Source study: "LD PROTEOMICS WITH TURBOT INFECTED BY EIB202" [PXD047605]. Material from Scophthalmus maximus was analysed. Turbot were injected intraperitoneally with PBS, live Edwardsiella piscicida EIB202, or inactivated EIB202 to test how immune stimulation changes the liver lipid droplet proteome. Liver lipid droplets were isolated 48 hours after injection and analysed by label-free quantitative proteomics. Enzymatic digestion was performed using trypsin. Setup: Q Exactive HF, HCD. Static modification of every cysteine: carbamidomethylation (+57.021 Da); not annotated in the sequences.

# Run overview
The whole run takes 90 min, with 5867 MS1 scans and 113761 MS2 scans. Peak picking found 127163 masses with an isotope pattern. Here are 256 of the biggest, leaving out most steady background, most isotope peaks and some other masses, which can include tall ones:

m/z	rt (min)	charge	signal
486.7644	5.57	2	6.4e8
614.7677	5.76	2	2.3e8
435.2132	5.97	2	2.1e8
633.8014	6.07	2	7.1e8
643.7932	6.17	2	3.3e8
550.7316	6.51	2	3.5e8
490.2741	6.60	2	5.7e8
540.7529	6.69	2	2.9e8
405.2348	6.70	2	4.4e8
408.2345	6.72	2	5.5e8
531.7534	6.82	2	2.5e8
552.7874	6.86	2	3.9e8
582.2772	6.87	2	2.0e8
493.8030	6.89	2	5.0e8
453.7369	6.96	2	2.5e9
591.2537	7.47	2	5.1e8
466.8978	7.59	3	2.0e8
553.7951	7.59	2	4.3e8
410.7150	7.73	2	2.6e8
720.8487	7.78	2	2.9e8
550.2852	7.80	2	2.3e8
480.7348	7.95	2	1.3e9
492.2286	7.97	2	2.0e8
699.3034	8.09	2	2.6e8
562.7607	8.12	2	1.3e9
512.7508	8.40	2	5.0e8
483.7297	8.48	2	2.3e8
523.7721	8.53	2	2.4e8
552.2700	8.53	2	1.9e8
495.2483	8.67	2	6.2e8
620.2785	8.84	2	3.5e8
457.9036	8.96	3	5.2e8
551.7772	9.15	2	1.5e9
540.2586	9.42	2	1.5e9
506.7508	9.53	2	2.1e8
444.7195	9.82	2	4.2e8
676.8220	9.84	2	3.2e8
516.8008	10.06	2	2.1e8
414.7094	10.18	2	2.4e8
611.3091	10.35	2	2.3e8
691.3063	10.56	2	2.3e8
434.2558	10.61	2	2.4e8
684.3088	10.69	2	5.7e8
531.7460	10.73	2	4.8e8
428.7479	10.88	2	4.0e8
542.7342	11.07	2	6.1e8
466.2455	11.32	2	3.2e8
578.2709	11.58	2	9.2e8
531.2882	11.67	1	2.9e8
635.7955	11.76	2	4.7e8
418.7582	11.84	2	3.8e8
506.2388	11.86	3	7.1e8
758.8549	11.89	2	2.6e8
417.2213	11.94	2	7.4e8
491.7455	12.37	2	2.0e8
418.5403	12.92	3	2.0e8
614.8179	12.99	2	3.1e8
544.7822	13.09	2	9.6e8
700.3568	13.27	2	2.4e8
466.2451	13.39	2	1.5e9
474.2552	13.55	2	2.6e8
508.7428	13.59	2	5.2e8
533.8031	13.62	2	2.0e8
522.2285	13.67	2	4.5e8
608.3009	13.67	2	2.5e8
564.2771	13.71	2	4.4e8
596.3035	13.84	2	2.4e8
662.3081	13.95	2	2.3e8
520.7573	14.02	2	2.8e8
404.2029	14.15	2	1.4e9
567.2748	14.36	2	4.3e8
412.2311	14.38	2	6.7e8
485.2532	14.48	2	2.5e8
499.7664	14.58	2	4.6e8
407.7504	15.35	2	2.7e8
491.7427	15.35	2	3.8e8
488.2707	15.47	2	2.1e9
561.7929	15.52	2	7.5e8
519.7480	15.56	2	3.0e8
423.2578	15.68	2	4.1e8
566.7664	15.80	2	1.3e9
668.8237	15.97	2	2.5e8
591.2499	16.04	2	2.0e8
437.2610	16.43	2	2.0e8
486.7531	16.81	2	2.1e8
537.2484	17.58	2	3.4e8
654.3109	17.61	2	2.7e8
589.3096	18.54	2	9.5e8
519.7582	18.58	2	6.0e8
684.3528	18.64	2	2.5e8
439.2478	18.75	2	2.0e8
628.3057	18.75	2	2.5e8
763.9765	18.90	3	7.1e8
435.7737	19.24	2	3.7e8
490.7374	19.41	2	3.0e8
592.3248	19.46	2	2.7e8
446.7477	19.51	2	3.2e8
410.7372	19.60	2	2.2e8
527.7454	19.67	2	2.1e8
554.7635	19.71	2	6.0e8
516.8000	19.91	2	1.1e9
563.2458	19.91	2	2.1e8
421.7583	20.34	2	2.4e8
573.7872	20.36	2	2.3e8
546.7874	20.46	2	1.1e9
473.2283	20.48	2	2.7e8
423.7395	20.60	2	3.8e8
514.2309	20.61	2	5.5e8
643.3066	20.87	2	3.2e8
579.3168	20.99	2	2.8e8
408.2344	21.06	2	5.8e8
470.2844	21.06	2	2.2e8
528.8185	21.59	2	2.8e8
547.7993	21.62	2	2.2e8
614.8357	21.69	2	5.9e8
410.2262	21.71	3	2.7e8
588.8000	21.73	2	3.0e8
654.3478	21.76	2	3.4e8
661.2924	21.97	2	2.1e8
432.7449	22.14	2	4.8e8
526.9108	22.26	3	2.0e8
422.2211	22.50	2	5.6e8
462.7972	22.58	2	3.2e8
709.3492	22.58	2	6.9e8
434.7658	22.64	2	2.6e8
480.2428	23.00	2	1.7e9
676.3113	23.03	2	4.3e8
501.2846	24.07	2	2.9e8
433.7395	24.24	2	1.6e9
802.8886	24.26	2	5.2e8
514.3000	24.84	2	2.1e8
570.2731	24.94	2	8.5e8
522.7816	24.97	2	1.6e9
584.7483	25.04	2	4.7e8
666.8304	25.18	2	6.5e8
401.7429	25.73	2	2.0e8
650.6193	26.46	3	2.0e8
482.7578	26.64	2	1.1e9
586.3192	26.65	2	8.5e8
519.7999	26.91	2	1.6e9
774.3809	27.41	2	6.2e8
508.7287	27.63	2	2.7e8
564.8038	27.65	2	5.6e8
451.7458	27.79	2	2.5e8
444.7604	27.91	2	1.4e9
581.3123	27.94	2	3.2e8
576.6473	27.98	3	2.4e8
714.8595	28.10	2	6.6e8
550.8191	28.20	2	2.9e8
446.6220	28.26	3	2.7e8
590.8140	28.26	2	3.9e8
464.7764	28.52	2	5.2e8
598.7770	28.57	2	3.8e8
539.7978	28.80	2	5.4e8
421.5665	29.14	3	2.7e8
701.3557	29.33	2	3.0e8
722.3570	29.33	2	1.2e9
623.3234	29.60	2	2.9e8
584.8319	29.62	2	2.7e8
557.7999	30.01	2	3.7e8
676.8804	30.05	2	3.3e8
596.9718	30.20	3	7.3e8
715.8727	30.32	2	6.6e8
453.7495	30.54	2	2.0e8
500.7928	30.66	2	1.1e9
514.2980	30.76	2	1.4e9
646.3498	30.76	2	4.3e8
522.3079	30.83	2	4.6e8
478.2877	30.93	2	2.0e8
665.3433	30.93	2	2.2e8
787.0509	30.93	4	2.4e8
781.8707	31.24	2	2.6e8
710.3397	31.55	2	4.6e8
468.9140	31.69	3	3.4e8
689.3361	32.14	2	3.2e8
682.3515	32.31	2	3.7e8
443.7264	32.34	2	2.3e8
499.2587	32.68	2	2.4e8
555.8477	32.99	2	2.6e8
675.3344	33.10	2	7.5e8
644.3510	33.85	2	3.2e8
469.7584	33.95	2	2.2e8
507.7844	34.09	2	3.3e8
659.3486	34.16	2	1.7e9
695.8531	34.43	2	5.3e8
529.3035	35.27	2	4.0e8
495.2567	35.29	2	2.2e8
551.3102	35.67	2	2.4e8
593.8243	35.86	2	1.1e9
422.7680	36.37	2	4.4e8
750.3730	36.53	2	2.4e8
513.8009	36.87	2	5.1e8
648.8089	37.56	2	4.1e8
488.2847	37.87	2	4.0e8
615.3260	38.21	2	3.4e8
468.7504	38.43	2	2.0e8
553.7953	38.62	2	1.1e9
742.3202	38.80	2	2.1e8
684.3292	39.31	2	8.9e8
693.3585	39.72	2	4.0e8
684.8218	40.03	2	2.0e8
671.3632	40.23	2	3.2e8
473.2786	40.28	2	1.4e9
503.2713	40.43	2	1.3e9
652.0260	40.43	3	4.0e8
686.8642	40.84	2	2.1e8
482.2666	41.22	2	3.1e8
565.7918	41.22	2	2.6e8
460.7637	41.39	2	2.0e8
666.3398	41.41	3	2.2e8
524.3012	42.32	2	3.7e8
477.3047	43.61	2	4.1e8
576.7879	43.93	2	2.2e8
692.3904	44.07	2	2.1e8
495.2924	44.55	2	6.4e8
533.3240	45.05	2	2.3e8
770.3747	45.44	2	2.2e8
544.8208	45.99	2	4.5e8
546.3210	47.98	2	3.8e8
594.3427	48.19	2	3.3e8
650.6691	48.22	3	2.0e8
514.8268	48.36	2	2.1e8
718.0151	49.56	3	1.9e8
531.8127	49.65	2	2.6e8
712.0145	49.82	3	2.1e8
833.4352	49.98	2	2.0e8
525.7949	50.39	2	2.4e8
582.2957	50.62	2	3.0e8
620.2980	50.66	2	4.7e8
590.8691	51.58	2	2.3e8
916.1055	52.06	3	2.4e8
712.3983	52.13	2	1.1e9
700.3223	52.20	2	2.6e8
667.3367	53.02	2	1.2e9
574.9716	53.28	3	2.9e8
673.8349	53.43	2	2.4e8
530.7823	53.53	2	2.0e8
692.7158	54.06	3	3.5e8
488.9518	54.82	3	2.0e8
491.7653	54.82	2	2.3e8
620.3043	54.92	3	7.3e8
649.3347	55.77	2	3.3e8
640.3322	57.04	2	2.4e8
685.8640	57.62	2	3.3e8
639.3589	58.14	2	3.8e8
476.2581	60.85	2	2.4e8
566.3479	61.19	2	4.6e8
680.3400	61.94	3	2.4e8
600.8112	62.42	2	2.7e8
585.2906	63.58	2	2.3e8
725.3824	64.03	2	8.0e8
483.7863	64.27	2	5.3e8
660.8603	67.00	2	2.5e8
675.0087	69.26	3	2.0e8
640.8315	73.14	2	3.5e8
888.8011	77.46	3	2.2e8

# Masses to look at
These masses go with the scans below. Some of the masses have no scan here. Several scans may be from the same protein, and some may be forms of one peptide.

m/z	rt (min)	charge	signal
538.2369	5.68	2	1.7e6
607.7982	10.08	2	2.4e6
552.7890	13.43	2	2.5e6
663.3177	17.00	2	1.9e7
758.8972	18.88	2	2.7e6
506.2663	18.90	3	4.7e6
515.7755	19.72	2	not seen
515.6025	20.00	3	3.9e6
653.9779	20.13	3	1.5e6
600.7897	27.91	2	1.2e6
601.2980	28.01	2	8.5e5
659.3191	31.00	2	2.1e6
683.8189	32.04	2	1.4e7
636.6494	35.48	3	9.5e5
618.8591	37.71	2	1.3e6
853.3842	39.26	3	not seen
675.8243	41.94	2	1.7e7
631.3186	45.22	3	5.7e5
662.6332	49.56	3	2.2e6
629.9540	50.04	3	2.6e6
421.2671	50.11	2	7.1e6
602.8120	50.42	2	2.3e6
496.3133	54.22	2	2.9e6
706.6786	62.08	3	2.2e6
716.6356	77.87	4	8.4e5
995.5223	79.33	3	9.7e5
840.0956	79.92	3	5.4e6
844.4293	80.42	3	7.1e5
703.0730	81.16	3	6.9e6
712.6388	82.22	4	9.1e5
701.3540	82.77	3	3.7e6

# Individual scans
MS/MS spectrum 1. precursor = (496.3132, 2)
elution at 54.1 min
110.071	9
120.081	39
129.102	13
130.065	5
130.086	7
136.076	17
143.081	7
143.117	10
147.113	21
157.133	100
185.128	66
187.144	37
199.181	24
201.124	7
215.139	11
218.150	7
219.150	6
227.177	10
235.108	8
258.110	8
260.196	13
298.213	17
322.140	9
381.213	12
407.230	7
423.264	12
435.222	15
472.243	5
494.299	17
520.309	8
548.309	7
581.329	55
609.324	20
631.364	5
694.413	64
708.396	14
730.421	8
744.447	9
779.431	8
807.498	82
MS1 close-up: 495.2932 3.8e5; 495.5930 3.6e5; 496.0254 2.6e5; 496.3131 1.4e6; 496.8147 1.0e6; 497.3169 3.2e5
Annotation:
147.113	y1 +K
260.196	y2 +I
423.264	y3 +Y
494.299	y4 +A
581.329	y5 +S
694.413	y6 +L
807.498	y7 +L
185.128	b2 +AL
298.213	b3 +L
129.102	y1-H2O
130.086	y1-NH3
157.133	a2
199.181	internal LL-CO
201.124	internal LS
227.177	internal LL
235.108	internal AY
322.140	internal SAY
435.222	internal LSAY
136.076	immonium Y
Rank 1: ALLLSAYIK
Match probability: 99%

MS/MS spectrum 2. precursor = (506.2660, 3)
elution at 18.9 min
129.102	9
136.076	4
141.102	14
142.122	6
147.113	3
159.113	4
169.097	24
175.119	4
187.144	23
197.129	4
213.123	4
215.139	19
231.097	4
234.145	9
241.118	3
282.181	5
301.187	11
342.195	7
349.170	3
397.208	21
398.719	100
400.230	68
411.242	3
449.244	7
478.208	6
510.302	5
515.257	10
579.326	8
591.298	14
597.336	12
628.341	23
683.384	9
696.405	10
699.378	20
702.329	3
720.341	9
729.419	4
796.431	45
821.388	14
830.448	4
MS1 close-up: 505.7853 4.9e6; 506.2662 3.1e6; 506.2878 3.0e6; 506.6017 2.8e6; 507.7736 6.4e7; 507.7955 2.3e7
Annotation:
147.113	y1 +K
234.145	y2 +S
349.170	y3 +D
591.298	y5 +LE
720.341	y6 +E
821.388	y7 +T
510.302	b6
597.336	b7 +S
696.405	b8 +V
129.102	y1-H2O
231.097	y4-NH3^2
702.329	y6-H2O
169.097	b2-NH3
579.326	b7-H2O
Rank 1: KGPGAVSVTELEDSK
Match probability: 99%

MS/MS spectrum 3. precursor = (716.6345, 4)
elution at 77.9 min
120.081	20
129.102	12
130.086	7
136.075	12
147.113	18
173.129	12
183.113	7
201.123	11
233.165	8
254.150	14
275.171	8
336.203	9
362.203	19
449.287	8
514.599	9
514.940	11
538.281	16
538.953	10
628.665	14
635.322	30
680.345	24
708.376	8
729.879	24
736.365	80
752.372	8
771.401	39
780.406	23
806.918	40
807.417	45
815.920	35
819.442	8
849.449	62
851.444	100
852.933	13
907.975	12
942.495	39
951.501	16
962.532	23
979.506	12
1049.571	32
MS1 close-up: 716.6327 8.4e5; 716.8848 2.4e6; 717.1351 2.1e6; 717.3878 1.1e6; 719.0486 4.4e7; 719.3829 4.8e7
Annotation:
147.113	y1 +K
275.171	y2 +Q
362.203	y3 +S
635.322	y5 +CL
736.365	y6 +T
849.449	y7 +I
962.532	y8 +L
1049.571	y9 +S
336.203	b3 +VVH
449.287	b4 +L
680.345	b12^2
729.879	b13^2 +V
780.406	b14^2 +T
815.920	b15^2 +A
851.444	b16^2 +A
907.975	b17^2 +I
951.501	b18^2 +S
129.102	y1-H2O
130.086	y1-NH3
771.401	b14-H2O^2
806.918	b15-H2O^2
942.495	b18-H2O^2
173.129	internal VT-CO
183.113	internal VT-H2O
201.123	internal VT
807.417	b15-H2O^2+i
Rank 1: VVHLLNDQHM[Oxidation]GVVTAAISLITCLSQK
Match probability: 99%

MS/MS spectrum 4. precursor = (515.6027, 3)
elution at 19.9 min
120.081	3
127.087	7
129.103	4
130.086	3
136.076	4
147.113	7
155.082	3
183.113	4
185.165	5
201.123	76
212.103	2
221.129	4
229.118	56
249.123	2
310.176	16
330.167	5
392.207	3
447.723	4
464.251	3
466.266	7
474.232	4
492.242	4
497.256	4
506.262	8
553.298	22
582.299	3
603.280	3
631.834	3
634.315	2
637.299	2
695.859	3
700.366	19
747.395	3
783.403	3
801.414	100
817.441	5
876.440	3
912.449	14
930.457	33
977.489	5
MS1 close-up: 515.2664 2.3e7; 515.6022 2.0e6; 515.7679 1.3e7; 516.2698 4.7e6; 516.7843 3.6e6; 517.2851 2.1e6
Annotation:
634.315	y5
747.395	y6 +L
876.440	y7 +E
977.489	y8 +T
582.299	y10^2 +SV
631.834	y11^2 +V
695.859	y13^2 +GA
155.082	b2 +GP
212.103	b3 +G
127.087	a2
Rank 1: GPGAVSVTELEDSKR
Match probability: 90%
Apparently also in the isolation window: VETFSGVYK [z=2] - y1 147.113, b2 229.118, y2 310.176, b3 330.167, y4 466.266, y5 553.298, y6 700.366, y7 801.414, y8 930.457

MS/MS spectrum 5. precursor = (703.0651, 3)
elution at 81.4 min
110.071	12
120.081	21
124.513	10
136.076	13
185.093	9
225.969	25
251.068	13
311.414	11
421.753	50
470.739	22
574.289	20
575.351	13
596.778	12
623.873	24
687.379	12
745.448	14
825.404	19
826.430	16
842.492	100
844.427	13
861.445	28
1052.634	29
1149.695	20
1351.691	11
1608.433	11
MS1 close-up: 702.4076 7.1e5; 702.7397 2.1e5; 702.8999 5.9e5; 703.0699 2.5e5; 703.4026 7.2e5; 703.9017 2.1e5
Annotation:
745.448	y7
842.492	y8 +P
421.753	y8^2
1052.634	y10 +PI
1149.695	y11 +P
575.351	y11^2
623.873	y12^2 +P
185.093	b2 +SP
574.289	b5 +FLE
687.379	b6 +I
861.445	b8 +SS
120.081	immonium F
Rank 1: SPFLEISSPPPIPSGLDLLK
Match probability: 90%

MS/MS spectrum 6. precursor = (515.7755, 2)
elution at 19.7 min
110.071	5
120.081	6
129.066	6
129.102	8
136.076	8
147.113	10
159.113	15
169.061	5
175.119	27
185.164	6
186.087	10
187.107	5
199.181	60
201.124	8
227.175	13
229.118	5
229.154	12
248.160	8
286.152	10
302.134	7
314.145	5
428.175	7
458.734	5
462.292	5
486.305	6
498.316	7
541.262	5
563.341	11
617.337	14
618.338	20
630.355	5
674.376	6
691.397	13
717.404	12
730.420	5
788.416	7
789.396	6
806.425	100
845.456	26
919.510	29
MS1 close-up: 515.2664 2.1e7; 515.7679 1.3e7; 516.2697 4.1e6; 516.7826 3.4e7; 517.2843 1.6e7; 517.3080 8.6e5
Annotation:
175.119	y1 +R
618.338	y5
717.404	y6 +V
845.456	y7 +Q
186.087	b2 +GQ
314.145	b3 +Q
169.061	b2-NH3
286.152	a3
Rank 1: GQQVGCLLR
Match probability: 98%

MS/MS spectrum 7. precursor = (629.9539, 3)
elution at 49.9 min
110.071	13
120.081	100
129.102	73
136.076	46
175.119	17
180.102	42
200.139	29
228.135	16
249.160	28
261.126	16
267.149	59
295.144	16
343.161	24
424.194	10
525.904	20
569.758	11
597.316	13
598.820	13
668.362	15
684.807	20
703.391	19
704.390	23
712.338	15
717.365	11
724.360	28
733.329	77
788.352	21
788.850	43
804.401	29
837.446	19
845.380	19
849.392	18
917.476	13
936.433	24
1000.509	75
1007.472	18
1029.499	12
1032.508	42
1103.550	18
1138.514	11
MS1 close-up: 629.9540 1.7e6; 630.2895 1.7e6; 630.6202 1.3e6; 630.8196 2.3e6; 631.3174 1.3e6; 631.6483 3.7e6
Annotation:
175.119	y1 +R
597.316	y4 +FFQ
712.338	y5 +D
849.392	y6 +H
936.433	y7 +S
1007.472	y8 +A
1138.514	y9 +M
569.758	y9^2
684.807	y11^2 +TE
733.329	y12^2 +P
295.144	b2 +FF
788.352	y13-H2O^2
788.850	y13-NH3^2
267.149	a2
110.071	immonium H
120.081	immonium F
Rank 1: FFQPTEMASHDFFQR
Match probability: 99%
Apparently also in the isolation window: IM[Oxidation]YLSDSFLR [z=2] - b2 261.126, b3 424.194, y6 724.360, y7 837.446, y8 1000.509

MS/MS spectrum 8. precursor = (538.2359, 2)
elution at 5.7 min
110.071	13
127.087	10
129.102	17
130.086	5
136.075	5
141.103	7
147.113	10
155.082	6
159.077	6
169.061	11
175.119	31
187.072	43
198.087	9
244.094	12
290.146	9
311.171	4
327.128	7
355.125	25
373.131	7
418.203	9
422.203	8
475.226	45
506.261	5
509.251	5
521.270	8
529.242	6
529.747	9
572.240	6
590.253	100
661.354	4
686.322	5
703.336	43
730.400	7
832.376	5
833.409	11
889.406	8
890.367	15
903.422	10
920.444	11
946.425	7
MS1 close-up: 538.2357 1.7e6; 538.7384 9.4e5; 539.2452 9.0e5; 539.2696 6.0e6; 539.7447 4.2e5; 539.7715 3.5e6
Annotation:
175.119	y1 +R
290.146	y2 +D
418.203	y4 +GA
475.226	y5 +G
590.253	y6 +N[Deamidated]
703.336	y7 +L
832.376	y8 +E
889.406	y9 +G
946.425	y10 +G
187.072	b2 +EG
244.094	b3 +G
373.131	b4 +E
572.240	y6-H2O
169.061	b2-H2O
355.125	b4-H2O
159.077	a2
Rank 1: EGGELN[Deamidated]GGADR
Match probability: 99%

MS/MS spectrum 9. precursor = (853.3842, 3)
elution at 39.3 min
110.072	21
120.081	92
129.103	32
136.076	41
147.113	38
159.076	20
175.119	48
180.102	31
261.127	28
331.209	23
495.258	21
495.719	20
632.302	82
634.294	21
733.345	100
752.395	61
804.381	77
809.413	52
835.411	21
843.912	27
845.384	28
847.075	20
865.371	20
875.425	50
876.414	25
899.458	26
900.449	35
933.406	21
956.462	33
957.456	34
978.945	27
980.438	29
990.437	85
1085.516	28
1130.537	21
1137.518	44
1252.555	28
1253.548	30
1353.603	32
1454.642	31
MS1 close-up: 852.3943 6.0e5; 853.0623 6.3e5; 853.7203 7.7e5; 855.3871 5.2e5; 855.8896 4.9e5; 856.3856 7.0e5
Annotation:
175.119	y1 +R
331.209	y3 +GV
632.302	y6 +GED
733.345	y7 +T
804.381	y8 +A
875.425	y9 +A
495.719	y10^2 +D
1137.518	y11 +F
1252.555	y12 +D
1353.603	y13 +T
1454.642	y14 +T
261.127	b2 +LM[Oxidation]
933.406	b8
990.437	b9 +G
159.076	internal TG
120.081	immonium F
1253.548	y12+i
Rank 1: LM[Oxidation]QTEEGQGLTTDFDAATGEDGVR at M+1
Match probability: 99%

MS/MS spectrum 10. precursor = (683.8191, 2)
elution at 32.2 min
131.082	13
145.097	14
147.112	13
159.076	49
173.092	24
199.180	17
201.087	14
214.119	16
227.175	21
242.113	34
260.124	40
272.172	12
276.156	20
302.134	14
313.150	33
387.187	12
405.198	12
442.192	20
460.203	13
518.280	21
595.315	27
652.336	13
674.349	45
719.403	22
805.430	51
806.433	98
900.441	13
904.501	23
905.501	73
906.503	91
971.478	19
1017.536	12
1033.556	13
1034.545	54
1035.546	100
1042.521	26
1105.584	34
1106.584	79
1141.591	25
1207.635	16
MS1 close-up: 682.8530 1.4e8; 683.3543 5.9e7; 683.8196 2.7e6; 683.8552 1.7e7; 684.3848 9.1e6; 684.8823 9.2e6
Annotation:
272.172	y2 +PR
Rank 1: EM[Oxidation]AEAFASEIPR
Match probability: 45%
Next best: DVEM[Oxidation]GNSVLEEK at M+1 25%

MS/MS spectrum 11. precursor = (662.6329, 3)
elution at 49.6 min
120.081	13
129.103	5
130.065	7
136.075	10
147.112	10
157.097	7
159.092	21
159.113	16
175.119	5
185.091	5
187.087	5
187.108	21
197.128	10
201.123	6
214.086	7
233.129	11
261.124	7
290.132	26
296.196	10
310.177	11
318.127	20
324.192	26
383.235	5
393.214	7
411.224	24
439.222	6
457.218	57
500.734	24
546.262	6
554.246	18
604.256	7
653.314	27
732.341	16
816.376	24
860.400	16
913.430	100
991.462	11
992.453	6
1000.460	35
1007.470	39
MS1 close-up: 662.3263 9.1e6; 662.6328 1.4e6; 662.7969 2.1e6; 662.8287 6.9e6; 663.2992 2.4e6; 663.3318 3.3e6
Annotation:
147.112	y1 +K
383.235	y3 +HV
991.462	y8
129.103	y1-H2O
120.081	immonium F
136.075	immonium Y
159.092	immonium W
Rank 1: FM[Oxidation]QGELSWGSWYDHVK
Match probability: 60%
Apparently also in the isolation window: MWFQWNEQR [z=2] - y1 175.119, b2 318.127, y4 546.262, y5 732.341, y6 860.400, y7 1007.470

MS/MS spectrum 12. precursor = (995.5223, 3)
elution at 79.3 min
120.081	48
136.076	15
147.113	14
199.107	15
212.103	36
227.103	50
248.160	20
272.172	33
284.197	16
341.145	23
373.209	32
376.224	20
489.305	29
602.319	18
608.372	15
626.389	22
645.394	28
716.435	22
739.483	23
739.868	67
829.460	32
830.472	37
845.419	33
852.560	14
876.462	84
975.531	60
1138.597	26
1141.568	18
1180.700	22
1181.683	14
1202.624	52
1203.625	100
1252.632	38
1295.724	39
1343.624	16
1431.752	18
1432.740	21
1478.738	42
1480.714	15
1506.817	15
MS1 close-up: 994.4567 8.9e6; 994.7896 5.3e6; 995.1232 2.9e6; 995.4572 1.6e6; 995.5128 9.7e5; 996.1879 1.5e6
Annotation:
147.113	y1 +K
248.160	y2 +T
376.224	y3 +Q
489.305	y4 +I
645.394	y6 +GV
716.435	y7 +A
876.462	y8 +C
975.531	y9 +V
1138.597	y10 +Y
1252.632	y11 +N
1478.738	y13 +PE
739.868	y13^2
845.419	y15^2 +PN
284.197	b3 +LLG
626.389	b7
852.560	b9 +LL
1180.700	b12 +DNV
1295.724	b13 +D
1506.817	b15 +PN
608.372	b7-H2O
199.107	internal PE-CO
212.103	internal PN
227.103	internal PE
341.145	internal NPE
136.076	immonium Y
Rank 1: LLGLGTALLDNVDPNPENYVCAGVIQTK
Match probability: 99%

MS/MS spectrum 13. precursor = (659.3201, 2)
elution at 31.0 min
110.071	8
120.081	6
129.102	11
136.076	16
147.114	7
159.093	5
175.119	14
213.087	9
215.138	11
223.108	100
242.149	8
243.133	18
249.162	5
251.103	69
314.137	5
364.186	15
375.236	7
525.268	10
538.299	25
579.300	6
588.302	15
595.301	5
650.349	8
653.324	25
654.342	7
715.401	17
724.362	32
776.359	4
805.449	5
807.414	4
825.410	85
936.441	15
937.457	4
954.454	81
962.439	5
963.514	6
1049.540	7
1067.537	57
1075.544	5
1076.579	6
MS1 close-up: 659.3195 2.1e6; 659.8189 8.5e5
Annotation:
175.119	y1 +R
375.236	y3 +SI
538.299	y4 +Y
653.324	y5 +D
724.362	y6 +A
825.410	y7 +T
954.454	y8 +E
1067.537	y9 +L
251.103	b2 +SY
364.186	b3 +L
936.441	y8-H2O
525.268	y9-H2O^2
223.108	a2
215.138	internal LE-CO
243.133	internal LE
136.076	immonium Y
Rank 1: SYLETADYSIR
Match probability: 99%

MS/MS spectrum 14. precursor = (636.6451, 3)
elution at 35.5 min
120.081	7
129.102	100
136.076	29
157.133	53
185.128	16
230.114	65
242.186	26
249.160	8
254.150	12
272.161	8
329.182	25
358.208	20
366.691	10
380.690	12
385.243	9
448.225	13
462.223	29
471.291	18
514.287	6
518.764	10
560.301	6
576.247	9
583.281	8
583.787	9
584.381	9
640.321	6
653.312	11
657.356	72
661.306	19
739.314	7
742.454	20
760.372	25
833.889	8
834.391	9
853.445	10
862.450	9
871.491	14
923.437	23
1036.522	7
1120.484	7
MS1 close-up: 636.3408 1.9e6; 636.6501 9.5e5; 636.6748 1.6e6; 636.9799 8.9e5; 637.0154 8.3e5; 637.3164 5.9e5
Annotation:
560.301	y5
657.356	y6 +P
329.182	y6^2
833.889	y16^2
242.186	b2 +KI
129.102	y1-H2O
1120.484	b11-H2O
120.081	immonium F
834.391	y16^2+i
Rank 1: KIPGFCM[Oxidation]GGSSIPGIENK
Match probability: 60%

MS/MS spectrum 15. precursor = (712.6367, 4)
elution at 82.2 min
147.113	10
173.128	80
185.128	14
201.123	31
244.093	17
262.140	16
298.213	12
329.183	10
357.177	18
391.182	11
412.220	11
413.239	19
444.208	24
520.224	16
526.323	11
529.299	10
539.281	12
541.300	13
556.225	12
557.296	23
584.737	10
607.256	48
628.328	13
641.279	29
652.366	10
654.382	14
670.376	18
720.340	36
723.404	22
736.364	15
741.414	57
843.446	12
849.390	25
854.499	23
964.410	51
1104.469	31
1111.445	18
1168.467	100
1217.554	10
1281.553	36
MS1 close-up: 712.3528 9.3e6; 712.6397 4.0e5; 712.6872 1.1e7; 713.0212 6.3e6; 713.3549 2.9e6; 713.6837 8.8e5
Against scan 3, this peptide measures about 15.99 Da lighter. Shared peaks include that scan's y1 and y6. Shifted by that mass, divided by the ion's charge: that scan's b16^2 to 843.446.
Annotation:
147.113	y1 +K
736.364	y6
843.446	b16^2
Rank 1: VVHLLNDQHMGVVTAAISLITCLSQK
Match probability: 60%
Apparently also in the isolation window: SLQDIIAILGM[Oxidation]DELSEEDK [z=3] - b2 201.123, y2 262.140, b3 329.183, y3 391.182, b4 444.208, y4 520.224, b5 557.296, y5 607.256, b6 670.376, y6 720.340, b7 741.414, y7 849.390, b8 854.499, y8 964.410, y9 1111.445, y10 1168.467, y11 1281.553

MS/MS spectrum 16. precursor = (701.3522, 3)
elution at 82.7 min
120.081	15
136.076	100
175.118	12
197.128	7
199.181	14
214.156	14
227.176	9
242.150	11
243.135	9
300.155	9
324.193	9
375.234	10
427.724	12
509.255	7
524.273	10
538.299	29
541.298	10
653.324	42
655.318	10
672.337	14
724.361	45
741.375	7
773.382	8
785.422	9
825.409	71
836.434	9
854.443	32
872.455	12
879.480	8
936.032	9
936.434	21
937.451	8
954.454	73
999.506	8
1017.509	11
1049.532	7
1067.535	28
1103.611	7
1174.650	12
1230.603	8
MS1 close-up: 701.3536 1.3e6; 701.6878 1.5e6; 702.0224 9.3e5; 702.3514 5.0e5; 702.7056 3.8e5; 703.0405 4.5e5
Against scan 13, this peptide measures about 784.41 Da heavier. Shared peaks include that scan's y1, y3, y4, y5, y6, y7, y8 and y9.
Annotation:
175.118	y1 +R
375.234	y3 +SI
538.299	y4 +Y
653.324	y5 +D
724.361	y6 +A
825.409	y7 +T
954.454	y8 +E
1067.535	y9 +L
1230.603	y10 +Y
242.150	b2 +QI
541.298	b5 +VAE
672.337	b6 +M
785.422	b7 +L
872.455	b8 +S
936.434	y8-H2O
1049.532	y9-H2O
324.193	b3-NH3
524.273	b5-NH3
655.318	b6-NH3
854.443	b8-H2O
1017.509	b9-H2O
214.156	a2
243.135	internal LE
300.155	internal VAE
136.076	immonium Y
Rank 1: QIVAEMLSYLETADYSIR
Match probability: 99%

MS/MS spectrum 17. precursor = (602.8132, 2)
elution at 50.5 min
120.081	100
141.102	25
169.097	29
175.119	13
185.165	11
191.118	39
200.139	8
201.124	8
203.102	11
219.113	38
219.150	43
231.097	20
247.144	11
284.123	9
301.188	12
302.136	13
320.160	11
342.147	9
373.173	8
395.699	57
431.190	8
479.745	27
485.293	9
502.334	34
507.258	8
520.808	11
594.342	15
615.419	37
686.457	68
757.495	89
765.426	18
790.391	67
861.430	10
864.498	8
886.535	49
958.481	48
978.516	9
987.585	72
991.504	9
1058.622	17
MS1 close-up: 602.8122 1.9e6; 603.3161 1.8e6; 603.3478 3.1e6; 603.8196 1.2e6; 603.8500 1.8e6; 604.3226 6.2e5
Annotation:
507.258	y4
790.391	y6 +PW
395.699	y6^2
861.430	y7 +A
958.481	y8 +P
479.745	y8^2
247.144	b2 +FV
219.150	a2
120.081	immonium F
Rank 1: FVPAPWLSCK
Match probability: 70%

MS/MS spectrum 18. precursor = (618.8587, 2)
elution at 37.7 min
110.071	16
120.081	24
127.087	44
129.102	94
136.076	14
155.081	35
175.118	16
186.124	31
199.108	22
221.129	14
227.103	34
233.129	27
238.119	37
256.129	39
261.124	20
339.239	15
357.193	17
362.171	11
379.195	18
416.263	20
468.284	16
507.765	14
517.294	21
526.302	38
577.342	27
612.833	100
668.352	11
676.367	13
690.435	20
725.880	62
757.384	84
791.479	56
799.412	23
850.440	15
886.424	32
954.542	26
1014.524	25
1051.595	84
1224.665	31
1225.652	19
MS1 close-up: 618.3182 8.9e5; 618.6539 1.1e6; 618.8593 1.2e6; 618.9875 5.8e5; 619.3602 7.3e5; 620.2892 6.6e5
Annotation:
175.118	y1 +R
577.342	y5
690.435	y6 +I
791.479	y7 +T
954.542	y8 +Y
1051.595	y9 +P
526.302	y9^2
186.124	b2 +GK
517.294	y9-H2O^2
362.171	internal PYT
120.081	immonium F
136.076	immonium Y
Rank 1: GKPYTIALAFR
Match probability: 99%
Apparently also in the isolation window: GPTFPEPLKEPEDLQR [z=3] - b2 155.081, b3 256.129, y3 416.263, y6 757.384, y7 886.424, y8 1014.524, y10 1224.665

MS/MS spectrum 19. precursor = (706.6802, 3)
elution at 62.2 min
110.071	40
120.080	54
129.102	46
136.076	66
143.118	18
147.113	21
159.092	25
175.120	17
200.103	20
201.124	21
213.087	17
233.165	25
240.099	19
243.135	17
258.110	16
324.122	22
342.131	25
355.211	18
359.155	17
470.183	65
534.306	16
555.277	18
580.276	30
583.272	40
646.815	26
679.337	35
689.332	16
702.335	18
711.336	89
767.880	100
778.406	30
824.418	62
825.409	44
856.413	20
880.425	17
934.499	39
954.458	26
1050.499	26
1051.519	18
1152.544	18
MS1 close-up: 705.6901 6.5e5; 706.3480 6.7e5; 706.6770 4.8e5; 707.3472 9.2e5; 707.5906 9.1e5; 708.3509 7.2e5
Relative to scan 16, this peptide measures about 15.98 Da heavier. The peaks in common include scan 16's y1, y7 and y8.
Annotation:
175.120	y1 +R
825.409	y7
954.458	y8 +E
1051.519	b9
1050.499	y9-NH3
880.425	y15-H2O^2
136.076	immonium Y
Rank 1: QIVAEM[Oxidation]LSYLETADYSIR
Match probability: 60%
Apparently also in the isolation window: GM[Oxidation]SLNLEPDNVGVVVFGNDK [z=3] - y1 147.113, y5 580.276, y6 679.337, y7 778.406, y9 934.499

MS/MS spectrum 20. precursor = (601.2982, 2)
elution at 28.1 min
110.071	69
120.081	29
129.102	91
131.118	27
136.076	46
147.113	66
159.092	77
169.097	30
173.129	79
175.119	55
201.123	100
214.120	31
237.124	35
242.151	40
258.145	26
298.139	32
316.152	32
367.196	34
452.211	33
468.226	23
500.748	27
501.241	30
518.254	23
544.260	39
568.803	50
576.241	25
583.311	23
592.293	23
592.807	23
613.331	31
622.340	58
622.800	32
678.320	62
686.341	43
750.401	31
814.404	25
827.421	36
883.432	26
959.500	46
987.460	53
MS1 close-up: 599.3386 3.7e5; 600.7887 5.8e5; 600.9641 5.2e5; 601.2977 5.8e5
Annotation:
147.113	y1 +K
367.196	y3 +GY
613.331	y5 +FV
827.421	y7 +DV
987.460	y8 +C
214.120	b2 +VN
129.102	y1-H2O
120.081	immonium F
136.076	immonium Y
Rank 1: VNCDVFVGYK at M+1
Match probability: 90%

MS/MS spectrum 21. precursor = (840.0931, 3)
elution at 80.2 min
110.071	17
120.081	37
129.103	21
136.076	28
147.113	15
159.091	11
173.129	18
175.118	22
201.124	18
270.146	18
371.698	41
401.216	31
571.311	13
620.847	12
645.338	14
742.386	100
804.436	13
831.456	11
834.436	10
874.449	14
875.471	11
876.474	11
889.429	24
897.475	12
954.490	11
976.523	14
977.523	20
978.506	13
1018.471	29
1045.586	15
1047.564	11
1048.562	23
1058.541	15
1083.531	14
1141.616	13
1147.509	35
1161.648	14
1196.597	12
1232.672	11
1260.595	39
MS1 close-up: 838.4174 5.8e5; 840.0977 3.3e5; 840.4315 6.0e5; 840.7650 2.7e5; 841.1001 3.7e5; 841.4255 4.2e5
Annotation:
175.118	y1 +R
401.216	y3 +PE
645.338	y5 +PF
742.386	y6 +P
371.698	y6^2
889.429	y7 +M[Oxidation]
1018.471	y8 +E
1147.509	y9 +E
1260.595	y10 +L
201.124	b2 +LS
874.449	b9
1196.597	y10-CH4SO
270.146	b3-H2O
1141.616	b12-H2O
173.129	a2
120.081	immonium F
Rank 1: LSSIASTDVLATVLEEM[Oxidation]PPFPER
Match probability: 90%

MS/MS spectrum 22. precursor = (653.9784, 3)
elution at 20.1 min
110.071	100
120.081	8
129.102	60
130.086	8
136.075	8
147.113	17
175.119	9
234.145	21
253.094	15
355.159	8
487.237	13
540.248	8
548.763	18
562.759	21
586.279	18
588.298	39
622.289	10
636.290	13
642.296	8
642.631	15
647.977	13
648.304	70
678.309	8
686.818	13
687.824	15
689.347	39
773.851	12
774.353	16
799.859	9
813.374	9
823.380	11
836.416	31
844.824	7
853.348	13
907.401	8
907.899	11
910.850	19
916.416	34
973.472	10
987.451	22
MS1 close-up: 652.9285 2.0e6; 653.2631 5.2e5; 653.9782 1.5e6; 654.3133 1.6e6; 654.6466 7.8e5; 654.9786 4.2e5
Annotation:
147.113	y1 +K
234.145	y2 +S
588.298	y5 +PEQ
689.347	y6 +T
836.416	y7 +F
973.472	y8 +H
487.237	y8^2
687.824	y11^2 +WTN
773.851	y13^2 +GD
823.380	y14^2 +V
916.416	y16^2 +GE
586.279	b6
987.451	b9 +WTN
562.759	b10^2 +H
636.290	b11^2 +F
686.818	b12^2 +T
799.859	b14^2 +PE
907.401	b16^2 +QS
129.102	y1-H2O
130.086	y1-NH3
907.899	y16-NH3^2
678.309	b12-NH3^2
647.977	precursor-H2O^3
648.304	precursor-NH3^3
355.159	internal PEQ
110.071	immonium H
120.081	immonium F
774.353	y13^2+i
Rank 1: KGEVGDWTNHFTPEQSK
Match probability: 99%

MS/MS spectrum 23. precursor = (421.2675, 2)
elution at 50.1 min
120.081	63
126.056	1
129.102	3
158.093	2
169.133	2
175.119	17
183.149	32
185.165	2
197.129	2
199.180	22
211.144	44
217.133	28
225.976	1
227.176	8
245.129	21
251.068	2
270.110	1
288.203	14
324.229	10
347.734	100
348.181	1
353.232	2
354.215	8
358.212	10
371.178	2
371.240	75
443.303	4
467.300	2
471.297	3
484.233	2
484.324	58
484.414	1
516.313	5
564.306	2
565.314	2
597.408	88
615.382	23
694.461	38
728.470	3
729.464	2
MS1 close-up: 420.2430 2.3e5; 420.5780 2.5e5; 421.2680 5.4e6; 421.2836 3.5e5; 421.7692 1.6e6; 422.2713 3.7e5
Annotation:
175.119	y1 +R
371.240	y3 +PV
484.324	y4 +I
597.408	y5 +L
694.461	y6 +P
347.734	y6^2
245.129	b2 +FP
358.212	b3 +L
471.297	b4 +I
158.093	y1-NH3
353.232	y3-H2O
354.215	y3-NH3
467.300	y4-NH3
217.133	a2
443.303	a4
169.133	internal PV-CO
183.149	internal PL-CO
197.129	internal PV
199.180	internal LI-CO
211.144	internal PL
227.176	internal LI
324.229	internal PLI
120.081	immonium F
Rank 1: FPLIPVR
Match probability: 99%

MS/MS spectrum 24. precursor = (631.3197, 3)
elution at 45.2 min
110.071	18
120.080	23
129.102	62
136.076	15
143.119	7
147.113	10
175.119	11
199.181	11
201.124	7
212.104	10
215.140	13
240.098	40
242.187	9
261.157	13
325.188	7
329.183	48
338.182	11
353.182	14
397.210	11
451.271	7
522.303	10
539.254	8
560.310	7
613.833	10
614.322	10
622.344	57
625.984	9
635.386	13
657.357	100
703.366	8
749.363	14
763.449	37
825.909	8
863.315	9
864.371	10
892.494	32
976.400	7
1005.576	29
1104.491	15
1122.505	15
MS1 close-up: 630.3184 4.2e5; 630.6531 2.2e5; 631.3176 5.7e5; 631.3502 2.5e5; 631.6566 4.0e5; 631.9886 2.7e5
Annotation:
147.113	y1 +K
261.157	y2 +N
560.310	y5 +GIE
657.357	y6 +P
329.183	y6^2
242.187	b2 +KI
703.366	b6
1122.505	b11
129.102	y1-H2O
1104.491	b11-H2O
397.210	internal PGIE
120.080	immonium F
Rank 1: KIPGFCMGGSSIPGIENK
Match probability: 90%

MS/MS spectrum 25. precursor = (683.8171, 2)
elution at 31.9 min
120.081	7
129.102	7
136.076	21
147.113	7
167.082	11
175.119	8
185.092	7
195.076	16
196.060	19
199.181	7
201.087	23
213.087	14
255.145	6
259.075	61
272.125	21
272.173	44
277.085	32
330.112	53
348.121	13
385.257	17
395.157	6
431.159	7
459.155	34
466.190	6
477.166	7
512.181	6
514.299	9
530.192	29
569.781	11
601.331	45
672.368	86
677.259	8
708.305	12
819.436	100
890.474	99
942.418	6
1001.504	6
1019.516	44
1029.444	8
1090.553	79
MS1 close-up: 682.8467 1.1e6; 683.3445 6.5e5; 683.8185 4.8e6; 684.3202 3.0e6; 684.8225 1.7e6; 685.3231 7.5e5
Annotation:
175.119	y1 +R
272.173	y2 +P
385.257	y3 +I
514.299	y4 +E
601.331	y5 +S
672.368	y6 +A
819.436	y7 +F
890.474	y8 +A
1019.516	y9 +E
1090.553	y10 +A
277.085	b2 +EM[Oxidation]
348.121	b3 +A
477.166	b4 +E
255.145	y2-NH3
1001.504	y9-H2O
213.087	b2-CH4SO
259.075	b2-H2O
330.112	b3-H2O
459.155	b4-H2O
530.192	b5-H2O
677.259	b6-H2O
201.087	internal AE
272.125	internal AEA
120.081	immonium F
Rank 1: EM[Oxidation]AEAFASEIPR
Match probability: 99%

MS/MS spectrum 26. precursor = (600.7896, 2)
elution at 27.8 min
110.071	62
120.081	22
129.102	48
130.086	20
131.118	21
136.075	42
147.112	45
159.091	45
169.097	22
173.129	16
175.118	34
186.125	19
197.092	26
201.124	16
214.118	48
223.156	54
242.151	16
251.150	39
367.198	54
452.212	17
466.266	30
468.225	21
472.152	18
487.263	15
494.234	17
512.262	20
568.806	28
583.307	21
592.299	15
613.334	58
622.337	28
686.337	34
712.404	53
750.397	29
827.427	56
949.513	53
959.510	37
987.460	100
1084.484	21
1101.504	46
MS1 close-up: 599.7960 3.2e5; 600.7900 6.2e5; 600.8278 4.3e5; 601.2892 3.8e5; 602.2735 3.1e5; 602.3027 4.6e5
Annotation:
147.112	y1 +K
367.198	y3 +GY
466.266	y4 +V
613.334	y5 +F
712.404	y6 +V
827.427	y7 +D
987.460	y8 +C
494.234	y8^2
1101.504	y9 +N
214.118	b2 +VN
129.102	y1-H2O
130.086	y1-NH3
1084.484	y9-NH3
197.092	b2-NH3
472.152	b4-NH3
186.125	a2
120.081	immonium F
136.075	immonium Y
Rank 1: VNCDVFVGYK
Match probability: 99%

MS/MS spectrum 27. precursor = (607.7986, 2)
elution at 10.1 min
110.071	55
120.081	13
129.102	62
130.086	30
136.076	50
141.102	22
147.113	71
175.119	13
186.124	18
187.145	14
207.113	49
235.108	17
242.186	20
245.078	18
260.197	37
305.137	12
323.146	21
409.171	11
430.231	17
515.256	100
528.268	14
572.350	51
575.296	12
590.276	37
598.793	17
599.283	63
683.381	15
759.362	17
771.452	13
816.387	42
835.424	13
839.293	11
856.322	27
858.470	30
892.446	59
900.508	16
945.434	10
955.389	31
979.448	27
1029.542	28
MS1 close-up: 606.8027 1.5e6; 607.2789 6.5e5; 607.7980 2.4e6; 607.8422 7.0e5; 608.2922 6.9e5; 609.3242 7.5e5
Annotation:
147.113	y1 +K
260.197	y2 +L
835.424	y7
892.446	y8 +G
515.256	y9^2 +H
323.146	b3 +ANH
856.322	b8
955.389	b9 +V
129.102	y1-H2O
130.086	y1-NH3
242.186	y2-H2O
305.137	b3-H2O
839.293	b8-NH3
598.793	precursor-H2O^2
599.283	precursor-NH3^2
110.071	immonium H
Rank 1: ANHGMDTEVLK
Match probability: 99%

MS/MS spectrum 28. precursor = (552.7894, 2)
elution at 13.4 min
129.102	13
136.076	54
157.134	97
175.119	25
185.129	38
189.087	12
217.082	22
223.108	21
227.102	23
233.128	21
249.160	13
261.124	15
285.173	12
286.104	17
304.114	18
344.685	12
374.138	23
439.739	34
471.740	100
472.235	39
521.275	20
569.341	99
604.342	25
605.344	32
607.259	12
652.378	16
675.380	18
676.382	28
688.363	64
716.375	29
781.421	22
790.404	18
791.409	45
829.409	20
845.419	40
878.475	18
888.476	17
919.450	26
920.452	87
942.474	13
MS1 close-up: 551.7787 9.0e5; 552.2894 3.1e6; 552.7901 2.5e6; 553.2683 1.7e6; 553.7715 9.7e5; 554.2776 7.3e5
Annotation:
175.119	y1 +R
604.342	y6
675.380	y7 +A
790.404	y8 +D
919.450	y9 +E
185.129	b2 +AI
157.134	a2
605.344	y6+i
676.382	y7+i
791.409	y8+i
920.452	y9+i
Rank 1: AIEDAGASITR at M+1
Match probability: 90%

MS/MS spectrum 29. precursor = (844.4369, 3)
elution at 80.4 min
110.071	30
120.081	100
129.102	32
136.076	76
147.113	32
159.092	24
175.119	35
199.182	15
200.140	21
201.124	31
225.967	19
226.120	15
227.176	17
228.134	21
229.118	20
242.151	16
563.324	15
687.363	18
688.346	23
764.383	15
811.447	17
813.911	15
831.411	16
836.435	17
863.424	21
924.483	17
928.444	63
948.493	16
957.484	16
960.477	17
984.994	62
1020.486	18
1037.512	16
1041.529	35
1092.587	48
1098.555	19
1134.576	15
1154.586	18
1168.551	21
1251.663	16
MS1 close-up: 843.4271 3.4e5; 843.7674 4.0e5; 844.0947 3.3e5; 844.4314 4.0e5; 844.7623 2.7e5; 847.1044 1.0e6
Annotation: no assignments
Rank 1: not identified

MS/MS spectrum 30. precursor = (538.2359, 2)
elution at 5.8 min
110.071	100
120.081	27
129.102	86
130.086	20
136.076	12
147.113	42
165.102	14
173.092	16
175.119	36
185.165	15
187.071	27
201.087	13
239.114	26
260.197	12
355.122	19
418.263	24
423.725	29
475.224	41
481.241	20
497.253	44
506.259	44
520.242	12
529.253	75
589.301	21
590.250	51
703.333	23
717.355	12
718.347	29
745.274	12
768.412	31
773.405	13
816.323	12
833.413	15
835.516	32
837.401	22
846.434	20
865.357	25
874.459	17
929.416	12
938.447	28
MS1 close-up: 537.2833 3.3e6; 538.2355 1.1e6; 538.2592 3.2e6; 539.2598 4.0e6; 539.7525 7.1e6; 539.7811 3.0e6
Same precursor as scan 8 and at about the same time. The peaks in common include scan 8's b2, y1, y5, y6 and y7.
Annotation:
175.119	y1 +R
475.224	y5
590.250	y6 +N[Deamidated]
703.333	y7 +L
187.071	b2 +EG
355.122	b4-H2O
Rank 1: EGGELN[Deamidated]GGADR
Match probability: 99%

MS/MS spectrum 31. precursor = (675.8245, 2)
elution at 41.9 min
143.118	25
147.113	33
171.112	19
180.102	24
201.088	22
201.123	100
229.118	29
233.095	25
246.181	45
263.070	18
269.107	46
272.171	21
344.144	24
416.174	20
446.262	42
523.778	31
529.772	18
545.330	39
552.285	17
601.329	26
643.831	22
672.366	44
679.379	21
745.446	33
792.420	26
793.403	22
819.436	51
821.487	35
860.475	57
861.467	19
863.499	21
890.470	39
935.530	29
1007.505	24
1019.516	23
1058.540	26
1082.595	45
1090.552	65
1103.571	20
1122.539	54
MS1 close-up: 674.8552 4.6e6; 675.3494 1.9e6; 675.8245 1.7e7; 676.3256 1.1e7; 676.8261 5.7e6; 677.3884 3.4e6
Relative to scan 25, the neutral mass is about 15.99 Da lighter. The peaks in common include scan 25's y2, y5, y6, y7, y8, y9 and y10.
Annotation:
272.171	y2 +PR
601.329	y5 +SEI
672.366	y6 +A
819.436	y7 +F
890.470	y8 +A
1019.516	y9 +E
1090.552	y10 +A
233.095	a2
Rank 1: EMAEAFASEIPR
Match probability: 99%

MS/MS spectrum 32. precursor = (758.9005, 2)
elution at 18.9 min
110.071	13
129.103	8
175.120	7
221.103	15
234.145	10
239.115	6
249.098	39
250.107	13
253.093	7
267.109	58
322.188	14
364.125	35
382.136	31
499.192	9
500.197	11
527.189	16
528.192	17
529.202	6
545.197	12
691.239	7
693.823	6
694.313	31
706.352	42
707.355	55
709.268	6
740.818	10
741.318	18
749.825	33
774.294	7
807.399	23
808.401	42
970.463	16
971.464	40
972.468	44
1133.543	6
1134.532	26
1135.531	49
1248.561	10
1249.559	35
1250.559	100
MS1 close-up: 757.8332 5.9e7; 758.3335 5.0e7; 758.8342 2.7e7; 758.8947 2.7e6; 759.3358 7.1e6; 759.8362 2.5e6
Annotation:
234.145	y2 +SK
129.103	y1-H2O
322.188	b4-H2O
Rank 1: KGPGAVSVTELEDSK
Match probability: 60%
Apparently also in the isolation window: EHDYYTPTGEFR [z=2] - y1 175.120, b2 267.109, b3 382.136, b4 545.197, y6 706.352, y7 807.399, y8 970.463, y10 1248.561

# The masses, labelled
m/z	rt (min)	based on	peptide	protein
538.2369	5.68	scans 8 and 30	EGGELN[Deamidated]GGADR	Adaptor-related protein complex 2 alpha 1 subunit-like isoform 2 (A0A2U9CR25)
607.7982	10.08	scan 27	ANHGMDTEVLK	Adaptor-related protein complex 2 alpha 1 subunit-like isoform 2 (A0A2U9CR25)
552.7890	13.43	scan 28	AIEDAGASITR at M+1	sult1st6
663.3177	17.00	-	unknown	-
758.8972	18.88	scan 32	KGPGAVSVTELEDSK (uncertain)	Adaptor-related protein complex 2 alpha 1 subunit-like isoform 2 (A0A2U9CR25), if the peptide is right
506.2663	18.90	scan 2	KGPGAVSVTELEDSK	Adaptor-related protein complex 2 alpha 1 subunit-like isoform 2 (A0A2U9CR25)
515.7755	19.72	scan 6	GQQVGCLLR	Adaptor-related protein complex 2 alpha 1 subunit-like isoform 2 (A0A2U9CR25)
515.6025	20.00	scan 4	GPGAVSVTELEDSKR	Adaptor-related protein complex 2 alpha 1 subunit-like isoform 2 (A0A2U9CR25)
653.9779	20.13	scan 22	KGEVGDWTNHFTPEQSK	sult1st6
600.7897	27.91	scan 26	VNCDVFVGYK	serinc2
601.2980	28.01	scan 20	VNCDVFVGYK at M+1	serinc2
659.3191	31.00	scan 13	SYLETADYSIR	Adaptor-related protein complex 2 alpha 1 subunit-like isoform 2 (A0A2U9CR25)
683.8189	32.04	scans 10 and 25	EM[Oxidation]AEAFASEIPR	Adaptor-related protein complex 2 alpha 1 subunit-like isoform 2 (A0A2U9CR25)
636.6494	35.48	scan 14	KIPGFCM[Oxidation]GGSSIPGIENK (uncertain)	serinc2, if the peptide is right
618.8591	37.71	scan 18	GKPYTIALAFR	mthfs
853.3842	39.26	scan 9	LM[Oxidation]QTEEGQGLTTDFDAATGEDGVR at M+1	serinc2
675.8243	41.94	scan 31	EMAEAFASEIPR	Adaptor-related protein complex 2 alpha 1 subunit-like isoform 2 (A0A2U9CR25)
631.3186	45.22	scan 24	KIPGFCMGGSSIPGIENK	serinc2
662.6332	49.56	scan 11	FM[Oxidation]QGELSWGSWYDHVK (uncertain)	sult1st6, if the peptide is right
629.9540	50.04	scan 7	FFQPTEMASHDFFQR	Adaptor-related protein complex 2 alpha 1 subunit-like isoform 2 (A0A2U9CR25)
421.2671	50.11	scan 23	FPLIPVR	sult1st6
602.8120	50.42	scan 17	FVPAPWLSCK (uncertain)	Adaptor-related protein complex 2 alpha 1 subunit-like isoform 2 (A0A2U9CR25), if the peptide is right
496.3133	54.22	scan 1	ALLLSAYIK	Adaptor-related protein complex 2 alpha 1 subunit-like isoform 2 (A0A2U9CR25)
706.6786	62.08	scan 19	QIVAEM[Oxidation]LSYLETADYSIR (uncertain)	Adaptor-related protein complex 2 alpha 1 subunit-like isoform 2 (A0A2U9CR25), if the peptide is right
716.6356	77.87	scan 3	VVHLLNDQHM[Oxidation]GVVTAAISLITCLSQK	Adaptor-related protein complex 2 alpha 1 subunit-like isoform 2 (A0A2U9CR25)
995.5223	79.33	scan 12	LLGLGTALLDNVDPNPENYVCAGVIQTK	Adaptor-related protein complex 2 alpha 1 subunit-like isoform 2 (A0A2U9CR25)
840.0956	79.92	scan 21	LSSIASTDVLATVLEEM[Oxidation]PPFPER	Adaptor-related protein complex 2 alpha 1 subunit-like isoform 2 (A0A2U9CR25)
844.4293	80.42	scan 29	unknown	-
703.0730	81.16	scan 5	SPFLEISSPPPIPSGLDLLK	sult1st6
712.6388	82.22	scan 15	VVHLLNDQHMGVVTAAISLITCLSQK (uncertain)	Adaptor-related protein complex 2 alpha 1 subunit-like isoform 2 (A0A2U9CR25), if the peptide is right
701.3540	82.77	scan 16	QIVAEMLSYLETADYSIR	Adaptor-related protein complex 2 alpha 1 subunit-like isoform 2 (A0A2U9CR25)

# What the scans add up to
- Scans 1, 2, 3, 4, 6, 7, 8, 12, 13, 16, 21, 25, 27, 30 and 31: 13 peptides of Adaptor-related protein complex 2 alpha 1 subunit-like isoform 2 (SMAX5B_001394, A0A2U9CR25). These scans cover residues 154-165, 204-229, 416-433, 551-559, 598-620, 632-658, 864-878, 895-905 and 908-944 of its 977 residues. Scans 10, 15, 17, 19 and 32 may belong here too.
- Scans 5, 22, 23 and 28: 4 peptides of Sulfotransferase (sult1st6, A0A2U9CM99). These scans cover residues 12-29, 92-111 and 272-288 of its 317 residues. Scan 11 may belong here too.
- Scans 9, 20, 24 and 26: 3 peptides of Serine incorporator 2 (serinc2, A0A8D3BFA6). These scans cover residues 67-94 and 361-384 of its 466 residues. Scan 14 may belong here too.